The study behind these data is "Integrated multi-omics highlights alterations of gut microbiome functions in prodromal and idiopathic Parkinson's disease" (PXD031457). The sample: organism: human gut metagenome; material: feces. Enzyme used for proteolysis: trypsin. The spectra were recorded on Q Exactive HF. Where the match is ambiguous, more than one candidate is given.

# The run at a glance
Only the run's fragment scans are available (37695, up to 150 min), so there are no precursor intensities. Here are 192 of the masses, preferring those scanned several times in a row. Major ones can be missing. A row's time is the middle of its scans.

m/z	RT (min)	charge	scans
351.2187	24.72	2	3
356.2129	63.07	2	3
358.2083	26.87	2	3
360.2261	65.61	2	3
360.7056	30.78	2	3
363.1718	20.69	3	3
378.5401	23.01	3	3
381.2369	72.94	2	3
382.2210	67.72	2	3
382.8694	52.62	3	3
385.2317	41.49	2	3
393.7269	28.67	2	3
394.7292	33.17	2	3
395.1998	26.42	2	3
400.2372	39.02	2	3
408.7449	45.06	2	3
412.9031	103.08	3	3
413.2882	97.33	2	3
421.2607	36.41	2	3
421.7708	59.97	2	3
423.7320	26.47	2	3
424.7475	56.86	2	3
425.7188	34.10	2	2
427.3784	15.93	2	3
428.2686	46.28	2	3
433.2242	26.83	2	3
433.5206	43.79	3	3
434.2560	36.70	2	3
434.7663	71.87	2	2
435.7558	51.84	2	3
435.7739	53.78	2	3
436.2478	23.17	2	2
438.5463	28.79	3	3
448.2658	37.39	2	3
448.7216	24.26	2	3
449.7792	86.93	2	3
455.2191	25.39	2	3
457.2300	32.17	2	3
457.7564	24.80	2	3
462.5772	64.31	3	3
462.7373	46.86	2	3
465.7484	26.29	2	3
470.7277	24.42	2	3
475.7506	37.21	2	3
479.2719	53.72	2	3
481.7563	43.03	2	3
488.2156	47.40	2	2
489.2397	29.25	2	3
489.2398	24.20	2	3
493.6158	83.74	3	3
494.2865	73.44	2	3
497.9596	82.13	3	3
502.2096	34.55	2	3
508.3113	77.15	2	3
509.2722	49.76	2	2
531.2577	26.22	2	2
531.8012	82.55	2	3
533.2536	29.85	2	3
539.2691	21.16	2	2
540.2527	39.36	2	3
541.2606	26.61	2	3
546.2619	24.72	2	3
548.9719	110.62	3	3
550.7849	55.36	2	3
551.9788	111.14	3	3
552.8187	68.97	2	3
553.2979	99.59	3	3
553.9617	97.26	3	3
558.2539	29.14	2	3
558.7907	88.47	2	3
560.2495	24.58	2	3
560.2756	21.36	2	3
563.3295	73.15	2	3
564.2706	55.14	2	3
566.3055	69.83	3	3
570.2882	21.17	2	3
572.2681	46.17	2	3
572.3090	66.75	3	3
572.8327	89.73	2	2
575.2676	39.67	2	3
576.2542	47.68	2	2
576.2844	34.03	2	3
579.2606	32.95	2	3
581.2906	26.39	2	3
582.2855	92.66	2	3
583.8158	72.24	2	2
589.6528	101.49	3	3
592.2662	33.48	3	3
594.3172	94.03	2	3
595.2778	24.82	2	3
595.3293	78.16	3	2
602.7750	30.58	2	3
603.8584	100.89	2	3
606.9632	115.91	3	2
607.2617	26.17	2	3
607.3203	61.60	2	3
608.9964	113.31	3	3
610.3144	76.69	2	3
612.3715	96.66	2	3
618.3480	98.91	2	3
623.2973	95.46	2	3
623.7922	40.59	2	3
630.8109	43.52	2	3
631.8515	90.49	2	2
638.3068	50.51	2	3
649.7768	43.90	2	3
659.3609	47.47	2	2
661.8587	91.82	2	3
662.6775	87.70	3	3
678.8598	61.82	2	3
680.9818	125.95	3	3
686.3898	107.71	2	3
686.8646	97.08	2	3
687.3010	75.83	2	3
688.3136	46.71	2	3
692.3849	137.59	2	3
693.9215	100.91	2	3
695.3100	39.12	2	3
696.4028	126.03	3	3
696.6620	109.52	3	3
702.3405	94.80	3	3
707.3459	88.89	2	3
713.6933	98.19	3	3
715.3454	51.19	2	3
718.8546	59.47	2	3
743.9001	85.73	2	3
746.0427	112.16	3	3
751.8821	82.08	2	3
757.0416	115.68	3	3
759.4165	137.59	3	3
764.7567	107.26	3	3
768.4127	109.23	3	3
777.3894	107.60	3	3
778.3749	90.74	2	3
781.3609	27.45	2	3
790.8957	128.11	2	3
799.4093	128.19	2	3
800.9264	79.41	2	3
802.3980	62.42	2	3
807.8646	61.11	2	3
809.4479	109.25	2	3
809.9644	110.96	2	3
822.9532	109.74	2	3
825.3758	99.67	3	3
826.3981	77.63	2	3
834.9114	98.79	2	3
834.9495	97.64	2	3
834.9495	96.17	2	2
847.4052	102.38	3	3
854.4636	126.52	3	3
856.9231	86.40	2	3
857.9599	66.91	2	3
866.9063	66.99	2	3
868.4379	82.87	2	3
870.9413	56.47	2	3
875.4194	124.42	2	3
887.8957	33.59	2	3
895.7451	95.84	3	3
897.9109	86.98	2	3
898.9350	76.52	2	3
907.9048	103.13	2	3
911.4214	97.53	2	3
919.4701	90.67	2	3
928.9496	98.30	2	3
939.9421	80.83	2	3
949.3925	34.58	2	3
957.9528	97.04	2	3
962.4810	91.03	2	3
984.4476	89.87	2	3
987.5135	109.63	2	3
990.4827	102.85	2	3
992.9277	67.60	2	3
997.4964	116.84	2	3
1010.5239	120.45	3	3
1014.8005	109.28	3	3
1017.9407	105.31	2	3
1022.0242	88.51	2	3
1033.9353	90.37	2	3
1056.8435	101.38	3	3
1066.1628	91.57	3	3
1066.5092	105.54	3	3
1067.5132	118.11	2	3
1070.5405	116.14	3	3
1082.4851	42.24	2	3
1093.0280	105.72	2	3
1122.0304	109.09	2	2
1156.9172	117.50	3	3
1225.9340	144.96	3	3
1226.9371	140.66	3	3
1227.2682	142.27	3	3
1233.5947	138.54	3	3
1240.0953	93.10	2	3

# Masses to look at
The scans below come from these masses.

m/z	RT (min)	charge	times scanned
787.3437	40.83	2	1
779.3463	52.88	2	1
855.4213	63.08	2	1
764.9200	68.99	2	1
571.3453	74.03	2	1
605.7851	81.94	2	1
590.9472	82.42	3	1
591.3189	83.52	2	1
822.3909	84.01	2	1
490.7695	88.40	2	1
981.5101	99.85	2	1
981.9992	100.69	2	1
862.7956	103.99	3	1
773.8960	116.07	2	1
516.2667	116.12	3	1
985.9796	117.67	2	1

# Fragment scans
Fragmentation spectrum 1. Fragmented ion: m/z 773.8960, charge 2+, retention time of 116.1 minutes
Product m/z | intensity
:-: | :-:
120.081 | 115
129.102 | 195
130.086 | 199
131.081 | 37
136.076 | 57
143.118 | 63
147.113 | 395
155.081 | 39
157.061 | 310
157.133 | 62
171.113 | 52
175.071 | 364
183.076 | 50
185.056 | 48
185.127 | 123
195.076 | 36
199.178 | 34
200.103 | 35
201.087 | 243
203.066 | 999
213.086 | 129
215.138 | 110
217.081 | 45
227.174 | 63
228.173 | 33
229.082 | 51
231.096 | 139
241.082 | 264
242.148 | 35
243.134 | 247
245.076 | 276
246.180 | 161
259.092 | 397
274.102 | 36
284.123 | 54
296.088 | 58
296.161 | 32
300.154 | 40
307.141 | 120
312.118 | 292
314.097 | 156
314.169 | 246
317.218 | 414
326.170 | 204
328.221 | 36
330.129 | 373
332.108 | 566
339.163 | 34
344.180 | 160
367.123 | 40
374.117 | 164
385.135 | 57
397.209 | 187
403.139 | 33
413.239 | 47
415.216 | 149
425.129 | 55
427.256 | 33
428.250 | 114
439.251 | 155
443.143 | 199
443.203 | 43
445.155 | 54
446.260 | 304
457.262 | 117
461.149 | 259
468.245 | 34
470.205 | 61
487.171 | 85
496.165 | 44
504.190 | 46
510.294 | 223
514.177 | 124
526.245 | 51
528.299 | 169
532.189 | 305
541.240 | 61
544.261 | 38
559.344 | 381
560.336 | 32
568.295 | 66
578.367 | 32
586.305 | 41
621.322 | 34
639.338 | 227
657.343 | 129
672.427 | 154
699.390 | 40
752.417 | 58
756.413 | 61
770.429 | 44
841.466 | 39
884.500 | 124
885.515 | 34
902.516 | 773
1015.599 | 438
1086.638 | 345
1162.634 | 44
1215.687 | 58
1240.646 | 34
ID: SDEEAIETILEAVK
Certainty: secure
Peaks accounted for: b2 203.066 | y8 902.516 | b3 332.108 | y9 1015.599 | y3 317.218 | internal EE 259.092 | y1 147.113 | y5 559.344 | internal EEA 330.129 | a2 175.071 | y10 1086.638 | b5 532.189 | y4 446.260 | internal EEA-H2O 312.118 | internal DE 245.076 | internal EE-H2O 241.082 | b4 461.149 | internal IE 243.134 | internal EAI 314.169 | internal EA 201.087 | internal IET-H2O 326.170 | y1-NH3 130.086 | b4-H2O 443.143 | y1-H2O 129.102 | internal DEE 374.117 | y2 246.180 | internal IET 344.180 | b3-H2O 314.097 | y6 672.427 | internal AIET 415.216 | internal ET 231.096 | internal ET-H2O 213.086 | b5-H2O 514.177 | y8-H2O 884.500 | internal AI 185.127 | internal IETI 457.262 | y4-H2O 428.250 | internal TI 215.138 | internal AV-CO 143.118 | internal IL 227.174 | internal AI-CO 157.133 | y11 1215.687 | internal DEEA 445.155 | internal AV 171.113 | internal EA-H2O 183.076 | b2-H2O 185.056 | internal LEAV 413.239 | a5 504.190 | internal DE-CO 217.081 | internal EAV 300.154 | internal TIL 328.221 | internal IL-CO 199.178 | internal ILEA 427.256 | internal EAI-H2O 296.161

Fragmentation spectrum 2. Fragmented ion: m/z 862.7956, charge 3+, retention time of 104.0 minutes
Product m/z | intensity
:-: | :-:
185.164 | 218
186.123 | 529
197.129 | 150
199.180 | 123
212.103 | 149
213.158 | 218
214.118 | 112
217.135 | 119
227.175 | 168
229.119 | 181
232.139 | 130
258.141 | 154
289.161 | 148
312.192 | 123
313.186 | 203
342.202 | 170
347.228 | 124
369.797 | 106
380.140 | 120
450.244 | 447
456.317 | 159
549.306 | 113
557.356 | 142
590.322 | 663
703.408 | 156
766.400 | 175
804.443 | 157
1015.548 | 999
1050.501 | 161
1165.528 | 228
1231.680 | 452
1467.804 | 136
ID: LLQPTILYVDQNGNPNTLSTIGGR as its M+2 isotope
Certainty: uncertain
Competing matches: LLQPTILYVDQN[Deamidated]GNPNTLSTIGGR as its M+1 isotope [outside chance]; LLQPTILYVDQNGN[Deamidated]PNTLSTIGGR as its M+1 isotope [outside chance]
Peaks accounted for (best match): y10 1015.548 | y6 590.322 | b2 227.175 | y7 703.408 | y3 289.161 | y2 232.139 | a2 199.180 | internal PTI 312.192

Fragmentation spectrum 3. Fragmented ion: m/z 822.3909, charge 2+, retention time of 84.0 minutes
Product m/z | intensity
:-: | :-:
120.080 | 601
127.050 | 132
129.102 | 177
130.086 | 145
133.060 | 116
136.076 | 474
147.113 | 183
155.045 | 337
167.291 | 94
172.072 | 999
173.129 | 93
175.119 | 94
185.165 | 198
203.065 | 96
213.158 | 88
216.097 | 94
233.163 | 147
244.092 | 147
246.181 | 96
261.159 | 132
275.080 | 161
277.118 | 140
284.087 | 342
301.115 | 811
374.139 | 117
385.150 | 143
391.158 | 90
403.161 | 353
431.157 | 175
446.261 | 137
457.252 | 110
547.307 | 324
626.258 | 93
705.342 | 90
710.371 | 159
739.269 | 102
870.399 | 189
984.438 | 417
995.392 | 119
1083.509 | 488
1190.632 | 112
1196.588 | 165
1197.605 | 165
ID: GNEFLVNC[Carbamidomethyl]YTEAVK
Certainty: secure
Peaks accounted for: b2 172.072 | b3 301.115 | F immonium 120.080 | y9 1083.509 | Y immonium 136.076 | y8 984.438 | b3-NH3 284.087 | b2-NH3 155.045 | y5 547.307 | internal LV-CO 185.165 | y7 870.399 | y1 147.113 | y1-H2O 129.102 | b4-NH3 431.157 | y10 1196.588 | internal NC[Carbamidomethyl] 275.080 | y6 710.371 | internal NE 244.092 | internal FL-CO 233.163 | y1-NH3 130.086 | internal EF 277.118 | y4 446.261 | internal FL 261.159 | y2 246.181 | internal NE-CO 216.097 | internal NEF 391.158 | internal LV 213.158

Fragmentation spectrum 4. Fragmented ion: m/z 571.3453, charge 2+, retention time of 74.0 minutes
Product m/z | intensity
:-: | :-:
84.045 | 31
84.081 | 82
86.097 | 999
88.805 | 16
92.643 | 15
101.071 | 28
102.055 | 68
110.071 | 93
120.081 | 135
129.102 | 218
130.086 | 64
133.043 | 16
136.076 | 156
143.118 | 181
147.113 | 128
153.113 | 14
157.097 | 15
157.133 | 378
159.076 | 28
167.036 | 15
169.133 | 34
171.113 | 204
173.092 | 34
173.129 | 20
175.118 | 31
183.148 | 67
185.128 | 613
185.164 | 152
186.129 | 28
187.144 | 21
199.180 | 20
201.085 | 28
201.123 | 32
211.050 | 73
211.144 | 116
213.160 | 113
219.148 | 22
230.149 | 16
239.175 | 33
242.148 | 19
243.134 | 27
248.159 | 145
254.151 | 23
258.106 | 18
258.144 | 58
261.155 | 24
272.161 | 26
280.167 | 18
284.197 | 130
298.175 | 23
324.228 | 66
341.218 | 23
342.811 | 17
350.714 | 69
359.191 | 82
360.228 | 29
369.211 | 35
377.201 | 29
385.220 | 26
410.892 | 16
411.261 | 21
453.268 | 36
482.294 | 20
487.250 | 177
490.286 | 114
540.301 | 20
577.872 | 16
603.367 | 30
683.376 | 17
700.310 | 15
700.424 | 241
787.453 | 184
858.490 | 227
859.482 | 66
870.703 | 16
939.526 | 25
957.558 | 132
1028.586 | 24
ID: LAVASPLLETK
Certainty: secure
Peaks accounted for: L/I immonium 86.097 | b2 185.128 | a2 157.133 | y6 700.424 | y8 858.490 | y1-H2O 129.102 | internal AV 171.113 | y7 787.453 | internal AV-CO 143.118 | y2 248.159 | y9 957.558 | b3 284.197 | y1 147.113 | internal PL 211.144 | y4 490.286 | K-NH3 immonium 84.081 | y3-H2O 359.191 | y6++ 350.714 | E immonium 102.055 | internal PL-CO 183.148 | internal PLL 324.228 | y1-NH3 130.086 | internal VAS 258.144 | internal PLLE 453.268 | internal ASPL 369.211 | E-H2O immonium 84.045 | y5 603.367 | y3 377.201 | b2 13C 186.129 | internal AS 159.076 | internal LE 243.134 | y7-H2O++ 385.220 | y10 1028.586 | internal SPL 298.175 | internal SPLL 411.261 | internal AVA 242.148 | y2-H2O 230.149

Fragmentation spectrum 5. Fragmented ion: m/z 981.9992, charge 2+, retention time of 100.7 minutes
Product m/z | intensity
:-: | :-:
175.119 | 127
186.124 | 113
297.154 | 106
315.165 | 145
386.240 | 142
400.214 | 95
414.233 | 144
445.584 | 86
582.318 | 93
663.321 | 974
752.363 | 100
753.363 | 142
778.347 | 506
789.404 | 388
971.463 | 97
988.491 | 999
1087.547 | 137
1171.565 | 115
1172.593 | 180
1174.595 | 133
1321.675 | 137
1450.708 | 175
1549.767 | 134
ID: LSNVVEFSVPLN[Deamidated]GC[Carbamidomethyl]GTIR
Certainty: secure
Peaks accounted for: y9 988.491 | y6 663.321 | y7 778.347 | b7 789.404 | y13 1450.708 | b3 315.165 | b4 414.233 | a4 386.240 | y10 1087.547 | y12 1321.675 | y14 1549.767 | y11 1174.595 | y1 175.119 | b3-H2O 297.154 | y9-NH3 971.463

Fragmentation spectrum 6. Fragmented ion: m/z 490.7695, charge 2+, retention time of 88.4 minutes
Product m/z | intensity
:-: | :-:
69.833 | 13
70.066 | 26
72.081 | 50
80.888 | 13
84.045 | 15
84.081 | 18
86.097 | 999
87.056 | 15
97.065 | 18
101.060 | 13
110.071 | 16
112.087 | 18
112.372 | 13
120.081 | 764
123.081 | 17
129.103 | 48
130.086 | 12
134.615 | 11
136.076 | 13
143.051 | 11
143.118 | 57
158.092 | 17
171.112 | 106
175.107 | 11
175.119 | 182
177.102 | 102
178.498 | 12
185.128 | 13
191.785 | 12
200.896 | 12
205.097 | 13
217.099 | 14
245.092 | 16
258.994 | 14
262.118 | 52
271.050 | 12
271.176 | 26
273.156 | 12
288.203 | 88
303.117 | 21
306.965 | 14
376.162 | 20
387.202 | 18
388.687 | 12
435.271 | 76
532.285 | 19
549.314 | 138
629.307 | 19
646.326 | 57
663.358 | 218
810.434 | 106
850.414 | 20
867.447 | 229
ID: LGFNNFLR
Certainty: secure
Peaks accounted for: L/I immonium 86.097 | F immonium 120.081 | y7 867.447 | y5 663.358 | y1 175.119 | y4 549.314 | b2 171.112 | y6 810.434 | internal GF-CO 177.102 | y2 288.203 | y3 435.271 | a2 143.118 | y5-NH3 646.326 | internal FN 262.118 | y2-NH3 271.176 | y7-NH3 850.414 | internal FNN 376.162 | y4-NH3 532.285 | R-NH3 immonium 112.087 | y1-NH3 158.092 | N immonium 87.056 | internal GF 205.097

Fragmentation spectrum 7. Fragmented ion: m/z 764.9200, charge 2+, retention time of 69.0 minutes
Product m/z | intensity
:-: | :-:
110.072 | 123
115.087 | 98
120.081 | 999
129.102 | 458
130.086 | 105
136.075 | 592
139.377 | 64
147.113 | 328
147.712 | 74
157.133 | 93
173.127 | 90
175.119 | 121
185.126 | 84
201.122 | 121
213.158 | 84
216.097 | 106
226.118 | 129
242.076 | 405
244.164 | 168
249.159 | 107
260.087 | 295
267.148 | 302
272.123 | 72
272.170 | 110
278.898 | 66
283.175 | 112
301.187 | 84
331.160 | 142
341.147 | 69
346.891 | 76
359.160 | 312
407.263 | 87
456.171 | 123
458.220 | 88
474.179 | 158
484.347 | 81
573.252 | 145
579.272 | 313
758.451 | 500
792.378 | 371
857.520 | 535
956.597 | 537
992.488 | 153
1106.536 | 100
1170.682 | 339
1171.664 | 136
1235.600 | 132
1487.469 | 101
ID: none found

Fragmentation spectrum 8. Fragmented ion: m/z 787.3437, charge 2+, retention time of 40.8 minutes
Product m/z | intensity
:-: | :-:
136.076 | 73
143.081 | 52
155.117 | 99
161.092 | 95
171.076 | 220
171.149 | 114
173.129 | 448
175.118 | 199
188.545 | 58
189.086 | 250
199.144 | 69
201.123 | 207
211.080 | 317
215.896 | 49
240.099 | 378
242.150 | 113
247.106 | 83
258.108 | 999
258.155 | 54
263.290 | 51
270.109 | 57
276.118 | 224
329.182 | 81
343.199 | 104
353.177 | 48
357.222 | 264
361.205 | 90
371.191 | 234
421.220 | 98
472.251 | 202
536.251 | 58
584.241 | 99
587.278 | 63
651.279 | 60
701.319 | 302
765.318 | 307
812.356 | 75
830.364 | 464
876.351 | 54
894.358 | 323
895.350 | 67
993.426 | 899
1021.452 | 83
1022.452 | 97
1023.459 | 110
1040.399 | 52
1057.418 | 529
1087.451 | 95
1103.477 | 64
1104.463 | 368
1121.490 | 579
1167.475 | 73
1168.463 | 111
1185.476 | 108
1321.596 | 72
ID: TSSIQYENDDVM[Oxidation]R
Certainty: secure
Peaks accounted for: b3-H2O 258.108 | y8-CH4SO 993.426 | y8 1057.418 | y7-CH4SO 830.364 | y7 894.358 | y6 765.318 | y6-CH4SO 701.319 | y3-CH4SO 357.222 | b2 189.086 | b4-H2O 371.191 | b3 276.118 | b2-H2O 171.076 | y4-CH4SO 472.251 | y1 175.118 | y9-NH3 1168.463 | y9 1185.476 | y9-H2O++ 584.241 | y3 421.220 | a2 161.092 | internal SIQ 329.182 | Y immonium 136.076 | y9-H2O 1167.475 | y11-CH4SO 1321.596 | y5-CH4SO 587.278 | y5 651.279 | y4 536.251 | y7-H2O 876.351 | y2-CH4SO 258.155 | y8-NH3 1040.399

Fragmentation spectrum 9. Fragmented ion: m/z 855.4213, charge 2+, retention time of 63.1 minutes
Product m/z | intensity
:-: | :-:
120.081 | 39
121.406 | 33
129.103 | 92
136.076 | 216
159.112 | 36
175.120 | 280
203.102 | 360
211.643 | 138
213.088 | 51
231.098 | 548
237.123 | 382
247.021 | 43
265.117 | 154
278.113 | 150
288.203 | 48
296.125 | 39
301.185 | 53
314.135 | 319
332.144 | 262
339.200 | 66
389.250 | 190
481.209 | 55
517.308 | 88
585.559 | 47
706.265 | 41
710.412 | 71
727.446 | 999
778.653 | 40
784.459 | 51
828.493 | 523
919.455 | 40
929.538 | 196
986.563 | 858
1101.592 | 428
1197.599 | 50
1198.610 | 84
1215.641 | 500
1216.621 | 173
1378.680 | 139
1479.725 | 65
ID: TETYNDGTTPLQTIR
Certainty: secure
Peaks accounted for: y6 727.446 | y9 986.563 | b2 231.098 | y7 828.493 | y11 1215.641 | y10 1101.592 | internal TY-CO 237.123 | a2 203.102 | b3-H2O 314.135 | y1 175.120 | b3 332.144 | Y immonium 136.076 | y8 929.538 | y3 389.250 | internal TY 265.117 | internal YN 278.113 | y12 1378.680 | y4 517.308 | y11-NH3 1198.610 | y6-NH3 710.412 | internal PLQ 339.200 | y13 1479.725 | b2-H2O 213.088 | y2 288.203 | b6-H2O 706.265

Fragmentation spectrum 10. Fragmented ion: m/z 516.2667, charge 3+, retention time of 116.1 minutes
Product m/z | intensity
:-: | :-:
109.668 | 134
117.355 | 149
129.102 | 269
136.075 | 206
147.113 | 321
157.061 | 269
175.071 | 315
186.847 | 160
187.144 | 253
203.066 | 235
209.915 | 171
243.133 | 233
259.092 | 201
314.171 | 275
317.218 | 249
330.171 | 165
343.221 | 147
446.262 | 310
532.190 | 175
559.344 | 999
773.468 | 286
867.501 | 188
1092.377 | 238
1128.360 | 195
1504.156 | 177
The same neutral mass as scan 1, in a different charge state and at about the same time. Shared peaks include that scan's b2, b5, y1, y3, y4 and y5.
ID: SDEEAIETILEAVK
Certainty: secure
Peaks accounted for: y5 559.344 | y1 147.113 | a2 175.071 | y4 446.262 | y7 773.468 | internal EAI 314.171 | y1-H2O 129.102 | y3 317.218 | b2 203.066 | internal IE 243.133 | internal EE 259.092 | b5 532.190

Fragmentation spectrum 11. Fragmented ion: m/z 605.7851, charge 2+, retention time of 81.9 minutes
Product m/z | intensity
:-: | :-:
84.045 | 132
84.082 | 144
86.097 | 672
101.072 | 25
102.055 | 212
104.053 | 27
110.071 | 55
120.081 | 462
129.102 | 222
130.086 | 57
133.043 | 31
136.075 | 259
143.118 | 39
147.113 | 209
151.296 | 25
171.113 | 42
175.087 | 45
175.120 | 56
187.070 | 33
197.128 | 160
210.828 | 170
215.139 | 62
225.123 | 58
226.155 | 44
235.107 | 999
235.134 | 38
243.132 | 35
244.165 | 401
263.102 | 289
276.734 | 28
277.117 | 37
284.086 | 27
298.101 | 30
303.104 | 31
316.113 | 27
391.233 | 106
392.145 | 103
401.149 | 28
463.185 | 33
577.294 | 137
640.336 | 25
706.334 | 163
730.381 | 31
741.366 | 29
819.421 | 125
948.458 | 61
ID: DFEIEGEFPK
Certainty: secure
Peaks accounted for: a2 235.107 | L/I immonium 86.097 | F immonium 120.081 | y2 244.165 | b2 263.102 | y1-H2O 129.102 | E immonium 102.055 | y1 147.113 | y6 706.334 | K-NH3 immonium 84.082 | y5 577.294 | E-H2O immonium 84.045 | y7 819.421 | y3 391.233 | b3 392.145 | internal EI-CO 215.139 | y8 948.458 | internal EI-H2O 225.123 | y1-NH3 130.086 | y2-H2O 226.155 | internal FE 277.117 | internal EI 243.132 | internal EG 187.070 | internal EGE-H2O 298.101 | internal EGE 316.113

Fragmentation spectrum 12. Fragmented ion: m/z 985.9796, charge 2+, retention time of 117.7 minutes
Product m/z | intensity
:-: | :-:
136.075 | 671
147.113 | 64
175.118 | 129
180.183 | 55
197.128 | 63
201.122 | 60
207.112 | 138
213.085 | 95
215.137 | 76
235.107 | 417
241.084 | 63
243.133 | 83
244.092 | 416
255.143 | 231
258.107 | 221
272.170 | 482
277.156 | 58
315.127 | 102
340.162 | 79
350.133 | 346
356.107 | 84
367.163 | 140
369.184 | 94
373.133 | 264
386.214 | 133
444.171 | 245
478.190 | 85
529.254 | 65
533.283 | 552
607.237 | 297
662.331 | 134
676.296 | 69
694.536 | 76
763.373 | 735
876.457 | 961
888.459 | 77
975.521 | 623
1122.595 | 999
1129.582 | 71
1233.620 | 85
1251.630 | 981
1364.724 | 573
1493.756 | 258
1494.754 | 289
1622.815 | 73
ID: YADQEIEFVITEFNPR
Certainty: secure
Peaks accounted for: y9 1122.595 | y10 1251.630 | y7 876.457 | y6 763.373 | Y immonium 136.075 | y8 975.521 | y11 1364.724 | y4 533.283 | y2 272.170 | b2 235.107 | internal DQ 244.092 | b3 350.133 | b5 607.237 | y12 13C 1494.754 | internal DQE 373.133 | y12 1493.756 | internal ADQE 444.171 | y2-NH3 255.143 | internal QE 258.107 | a2 207.112 | y5 662.331 | y3 386.214 | y1 175.118 | internal ADQ 315.127 | y3-NH3 369.184 | b4 478.190 | y10-H2O 1233.620 | internal EI 243.133 | internal IT 215.137 | internal IT-H2O 197.128

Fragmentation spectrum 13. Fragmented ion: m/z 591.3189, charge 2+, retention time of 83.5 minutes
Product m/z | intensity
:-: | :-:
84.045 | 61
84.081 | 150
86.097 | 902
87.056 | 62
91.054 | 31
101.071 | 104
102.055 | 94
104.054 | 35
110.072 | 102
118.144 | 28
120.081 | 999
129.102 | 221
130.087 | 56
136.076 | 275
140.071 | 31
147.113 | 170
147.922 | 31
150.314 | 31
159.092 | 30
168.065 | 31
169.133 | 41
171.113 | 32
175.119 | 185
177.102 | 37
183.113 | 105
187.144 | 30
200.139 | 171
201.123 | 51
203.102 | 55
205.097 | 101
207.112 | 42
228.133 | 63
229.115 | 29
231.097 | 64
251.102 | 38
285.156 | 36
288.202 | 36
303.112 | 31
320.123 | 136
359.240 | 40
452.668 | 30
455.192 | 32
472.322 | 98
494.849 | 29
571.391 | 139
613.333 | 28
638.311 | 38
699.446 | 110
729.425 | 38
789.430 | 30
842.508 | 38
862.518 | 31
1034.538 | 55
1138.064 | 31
ID: FGDYQVLAIR
Certainty: uncertain
Competing matches: FGDYQVIAIR [uncertain]
Peaks accounted for (best match): F immonium 120.081 | L/I immonium 86.097 | Y immonium 136.076 | y1 175.119 | internal QV-CO 200.139 | y5 571.391 | b3 320.123 | y6 699.446 | Q immonium 101.071 | b2 205.097 | y4 472.322 | internal QV 228.133 | Q-NH3 immonium 84.045 | y3 359.240 | a2 177.102 | y2 288.202 | y7 862.518

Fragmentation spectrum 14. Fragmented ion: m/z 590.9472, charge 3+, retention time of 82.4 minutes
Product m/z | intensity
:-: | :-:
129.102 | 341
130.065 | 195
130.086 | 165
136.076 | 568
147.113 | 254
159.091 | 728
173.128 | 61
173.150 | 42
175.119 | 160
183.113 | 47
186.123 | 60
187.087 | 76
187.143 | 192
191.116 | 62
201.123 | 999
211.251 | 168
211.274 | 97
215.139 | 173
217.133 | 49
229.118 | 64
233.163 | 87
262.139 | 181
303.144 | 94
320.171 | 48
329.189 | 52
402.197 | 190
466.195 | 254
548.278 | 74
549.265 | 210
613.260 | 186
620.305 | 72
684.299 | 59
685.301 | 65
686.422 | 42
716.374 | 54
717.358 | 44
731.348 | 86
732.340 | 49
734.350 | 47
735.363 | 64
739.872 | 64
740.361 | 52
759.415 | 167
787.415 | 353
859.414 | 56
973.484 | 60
ID: DIYRPAAWNAFGM[Oxidation]DK
Certainty: secure
Peaks accounted for: a2 201.123 | W immonium 159.091 | Y immonium 136.076 | b7 787.415 | y1-H2O 129.102 | y4 466.195 | y1 147.113 | y5-CH4SO 549.265 | y4-CH4SO 402.197 | y5 613.260 | y2 262.139 | a7 759.415 | y1-NH3 130.086 | b4 548.278 | y6-CH4SO 620.305 | b2 229.118 | b8 973.484 | y6 684.299 | b6 716.374 | internal YR 320.171 | y7-CH4SO 734.350

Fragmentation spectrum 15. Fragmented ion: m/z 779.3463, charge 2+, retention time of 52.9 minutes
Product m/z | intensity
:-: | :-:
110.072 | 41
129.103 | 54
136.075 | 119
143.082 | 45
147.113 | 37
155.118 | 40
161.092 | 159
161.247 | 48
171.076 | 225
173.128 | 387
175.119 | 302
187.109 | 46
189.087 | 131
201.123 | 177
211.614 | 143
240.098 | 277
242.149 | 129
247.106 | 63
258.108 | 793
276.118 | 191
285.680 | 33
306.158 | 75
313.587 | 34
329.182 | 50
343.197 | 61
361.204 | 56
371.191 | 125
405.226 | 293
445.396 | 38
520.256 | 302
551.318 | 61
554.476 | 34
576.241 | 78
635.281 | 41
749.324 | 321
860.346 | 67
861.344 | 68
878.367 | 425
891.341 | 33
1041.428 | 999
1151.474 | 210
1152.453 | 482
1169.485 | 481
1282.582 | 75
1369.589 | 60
Against scan 8, the neutral mass is about 15.99 Da lighter. Shared peaks include that scan's b2, b3 and y1. Shifted by that mass: that scan's y3 to 405.226, y4 to 520.256, y5 to 635.281, y6 to 749.324, y7 to 878.367.
ID: TSSIQYENDDVMR
Certainty: secure
Peaks accounted for: y8 1041.428 | b3-H2O 258.108 | y9-NH3 1152.453 | y9 1169.485 | y7 878.367 | internal SI-CO 173.128 | y6 749.324 | y1 175.119 | y4 520.256 | y3 405.226 | b2-H2O 171.076 | y9-H2O 1151.474 | b3 276.118 | internal SI 201.123 | a2 161.092 | b2 189.087 | internal IQ 242.149 | b4-H2O 371.191 | Y immonium 136.075 | y9-H2O++ 576.241 | y2 306.158 | y10 1282.582 | y7-NH3 861.344 | y7-H2O 860.346 | y11 1369.589 | internal SIQ 329.182 | y5 635.281

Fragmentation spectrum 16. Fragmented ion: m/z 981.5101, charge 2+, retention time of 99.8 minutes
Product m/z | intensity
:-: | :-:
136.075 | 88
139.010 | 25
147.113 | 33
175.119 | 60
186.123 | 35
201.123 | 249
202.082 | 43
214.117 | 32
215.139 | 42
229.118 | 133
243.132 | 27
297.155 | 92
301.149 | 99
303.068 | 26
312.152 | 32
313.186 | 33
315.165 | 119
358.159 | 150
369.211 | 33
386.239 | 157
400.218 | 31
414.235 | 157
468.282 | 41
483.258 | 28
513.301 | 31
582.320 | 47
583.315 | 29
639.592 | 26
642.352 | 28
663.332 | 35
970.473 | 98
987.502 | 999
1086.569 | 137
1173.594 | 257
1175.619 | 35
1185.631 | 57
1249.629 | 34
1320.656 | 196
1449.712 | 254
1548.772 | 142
Against scan 5, this peptide measures about 0.98 Da lighter. Recurring here: that scan's b3, b4, y1 and y6. Shifted by that mass: that scan's y9 to 987.502, y10 to 1086.569, y11 to 1173.594, y13 to 1449.712, y14 to 1548.772.
ID: LSNVVEFSVPLNGC[Carbamidomethyl]GTIR
Certainty: secure
Peaks accounted for: y9 987.502 | y11 1173.594 | y13 1449.712 | b2 201.123 | y12 1320.656 | a4 386.239 | b4 414.235 | y14 1548.772 | y10 1086.569 | internal VE 229.118 | b3 315.165 | internal SNV 301.149 | y9-NH3 970.473 | b3-H2O 297.155 | y1 175.119 | b11 1185.631 | internal SN 202.082 | internal TI 215.139 | y6 663.332 | internal NV-CO 186.123 | internal NVV 313.186 | internal NV 214.117 | internal SNVV 400.218 | b5 513.301 | b6 642.352

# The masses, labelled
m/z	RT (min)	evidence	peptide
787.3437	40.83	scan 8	TSSIQYENDDVM[Oxidation]R
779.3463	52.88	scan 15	TSSIQYENDDVMR
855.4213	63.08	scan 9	TETYNDGTTPLQTIR
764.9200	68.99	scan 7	unassigned
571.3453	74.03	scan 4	LAVASPLLETK
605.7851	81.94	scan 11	DFEIEGEFPK
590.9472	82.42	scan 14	DIYRPAAWNAFGM[Oxidation]DK
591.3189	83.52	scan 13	FGDYQVLAIR (I or L uncertain)
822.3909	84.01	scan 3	GNEFLVNC[Carbamidomethyl]YTEAVK
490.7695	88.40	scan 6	LGFNNFLR
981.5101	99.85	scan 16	LSNVVEFSVPLNGC[Carbamidomethyl]GTIR
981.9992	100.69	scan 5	LSNVVEFSVPLN[Deamidated]GC[Carbamidomethyl]GTIR
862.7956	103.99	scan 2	LLQPTILYVDQNGNPNTLSTIGGR as its M+2 isotope (uncertain)
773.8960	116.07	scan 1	SDEEAIETILEAVK
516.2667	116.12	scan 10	SDEEAIETILEAVK
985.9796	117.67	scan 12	YADQEIEFVITEFNPR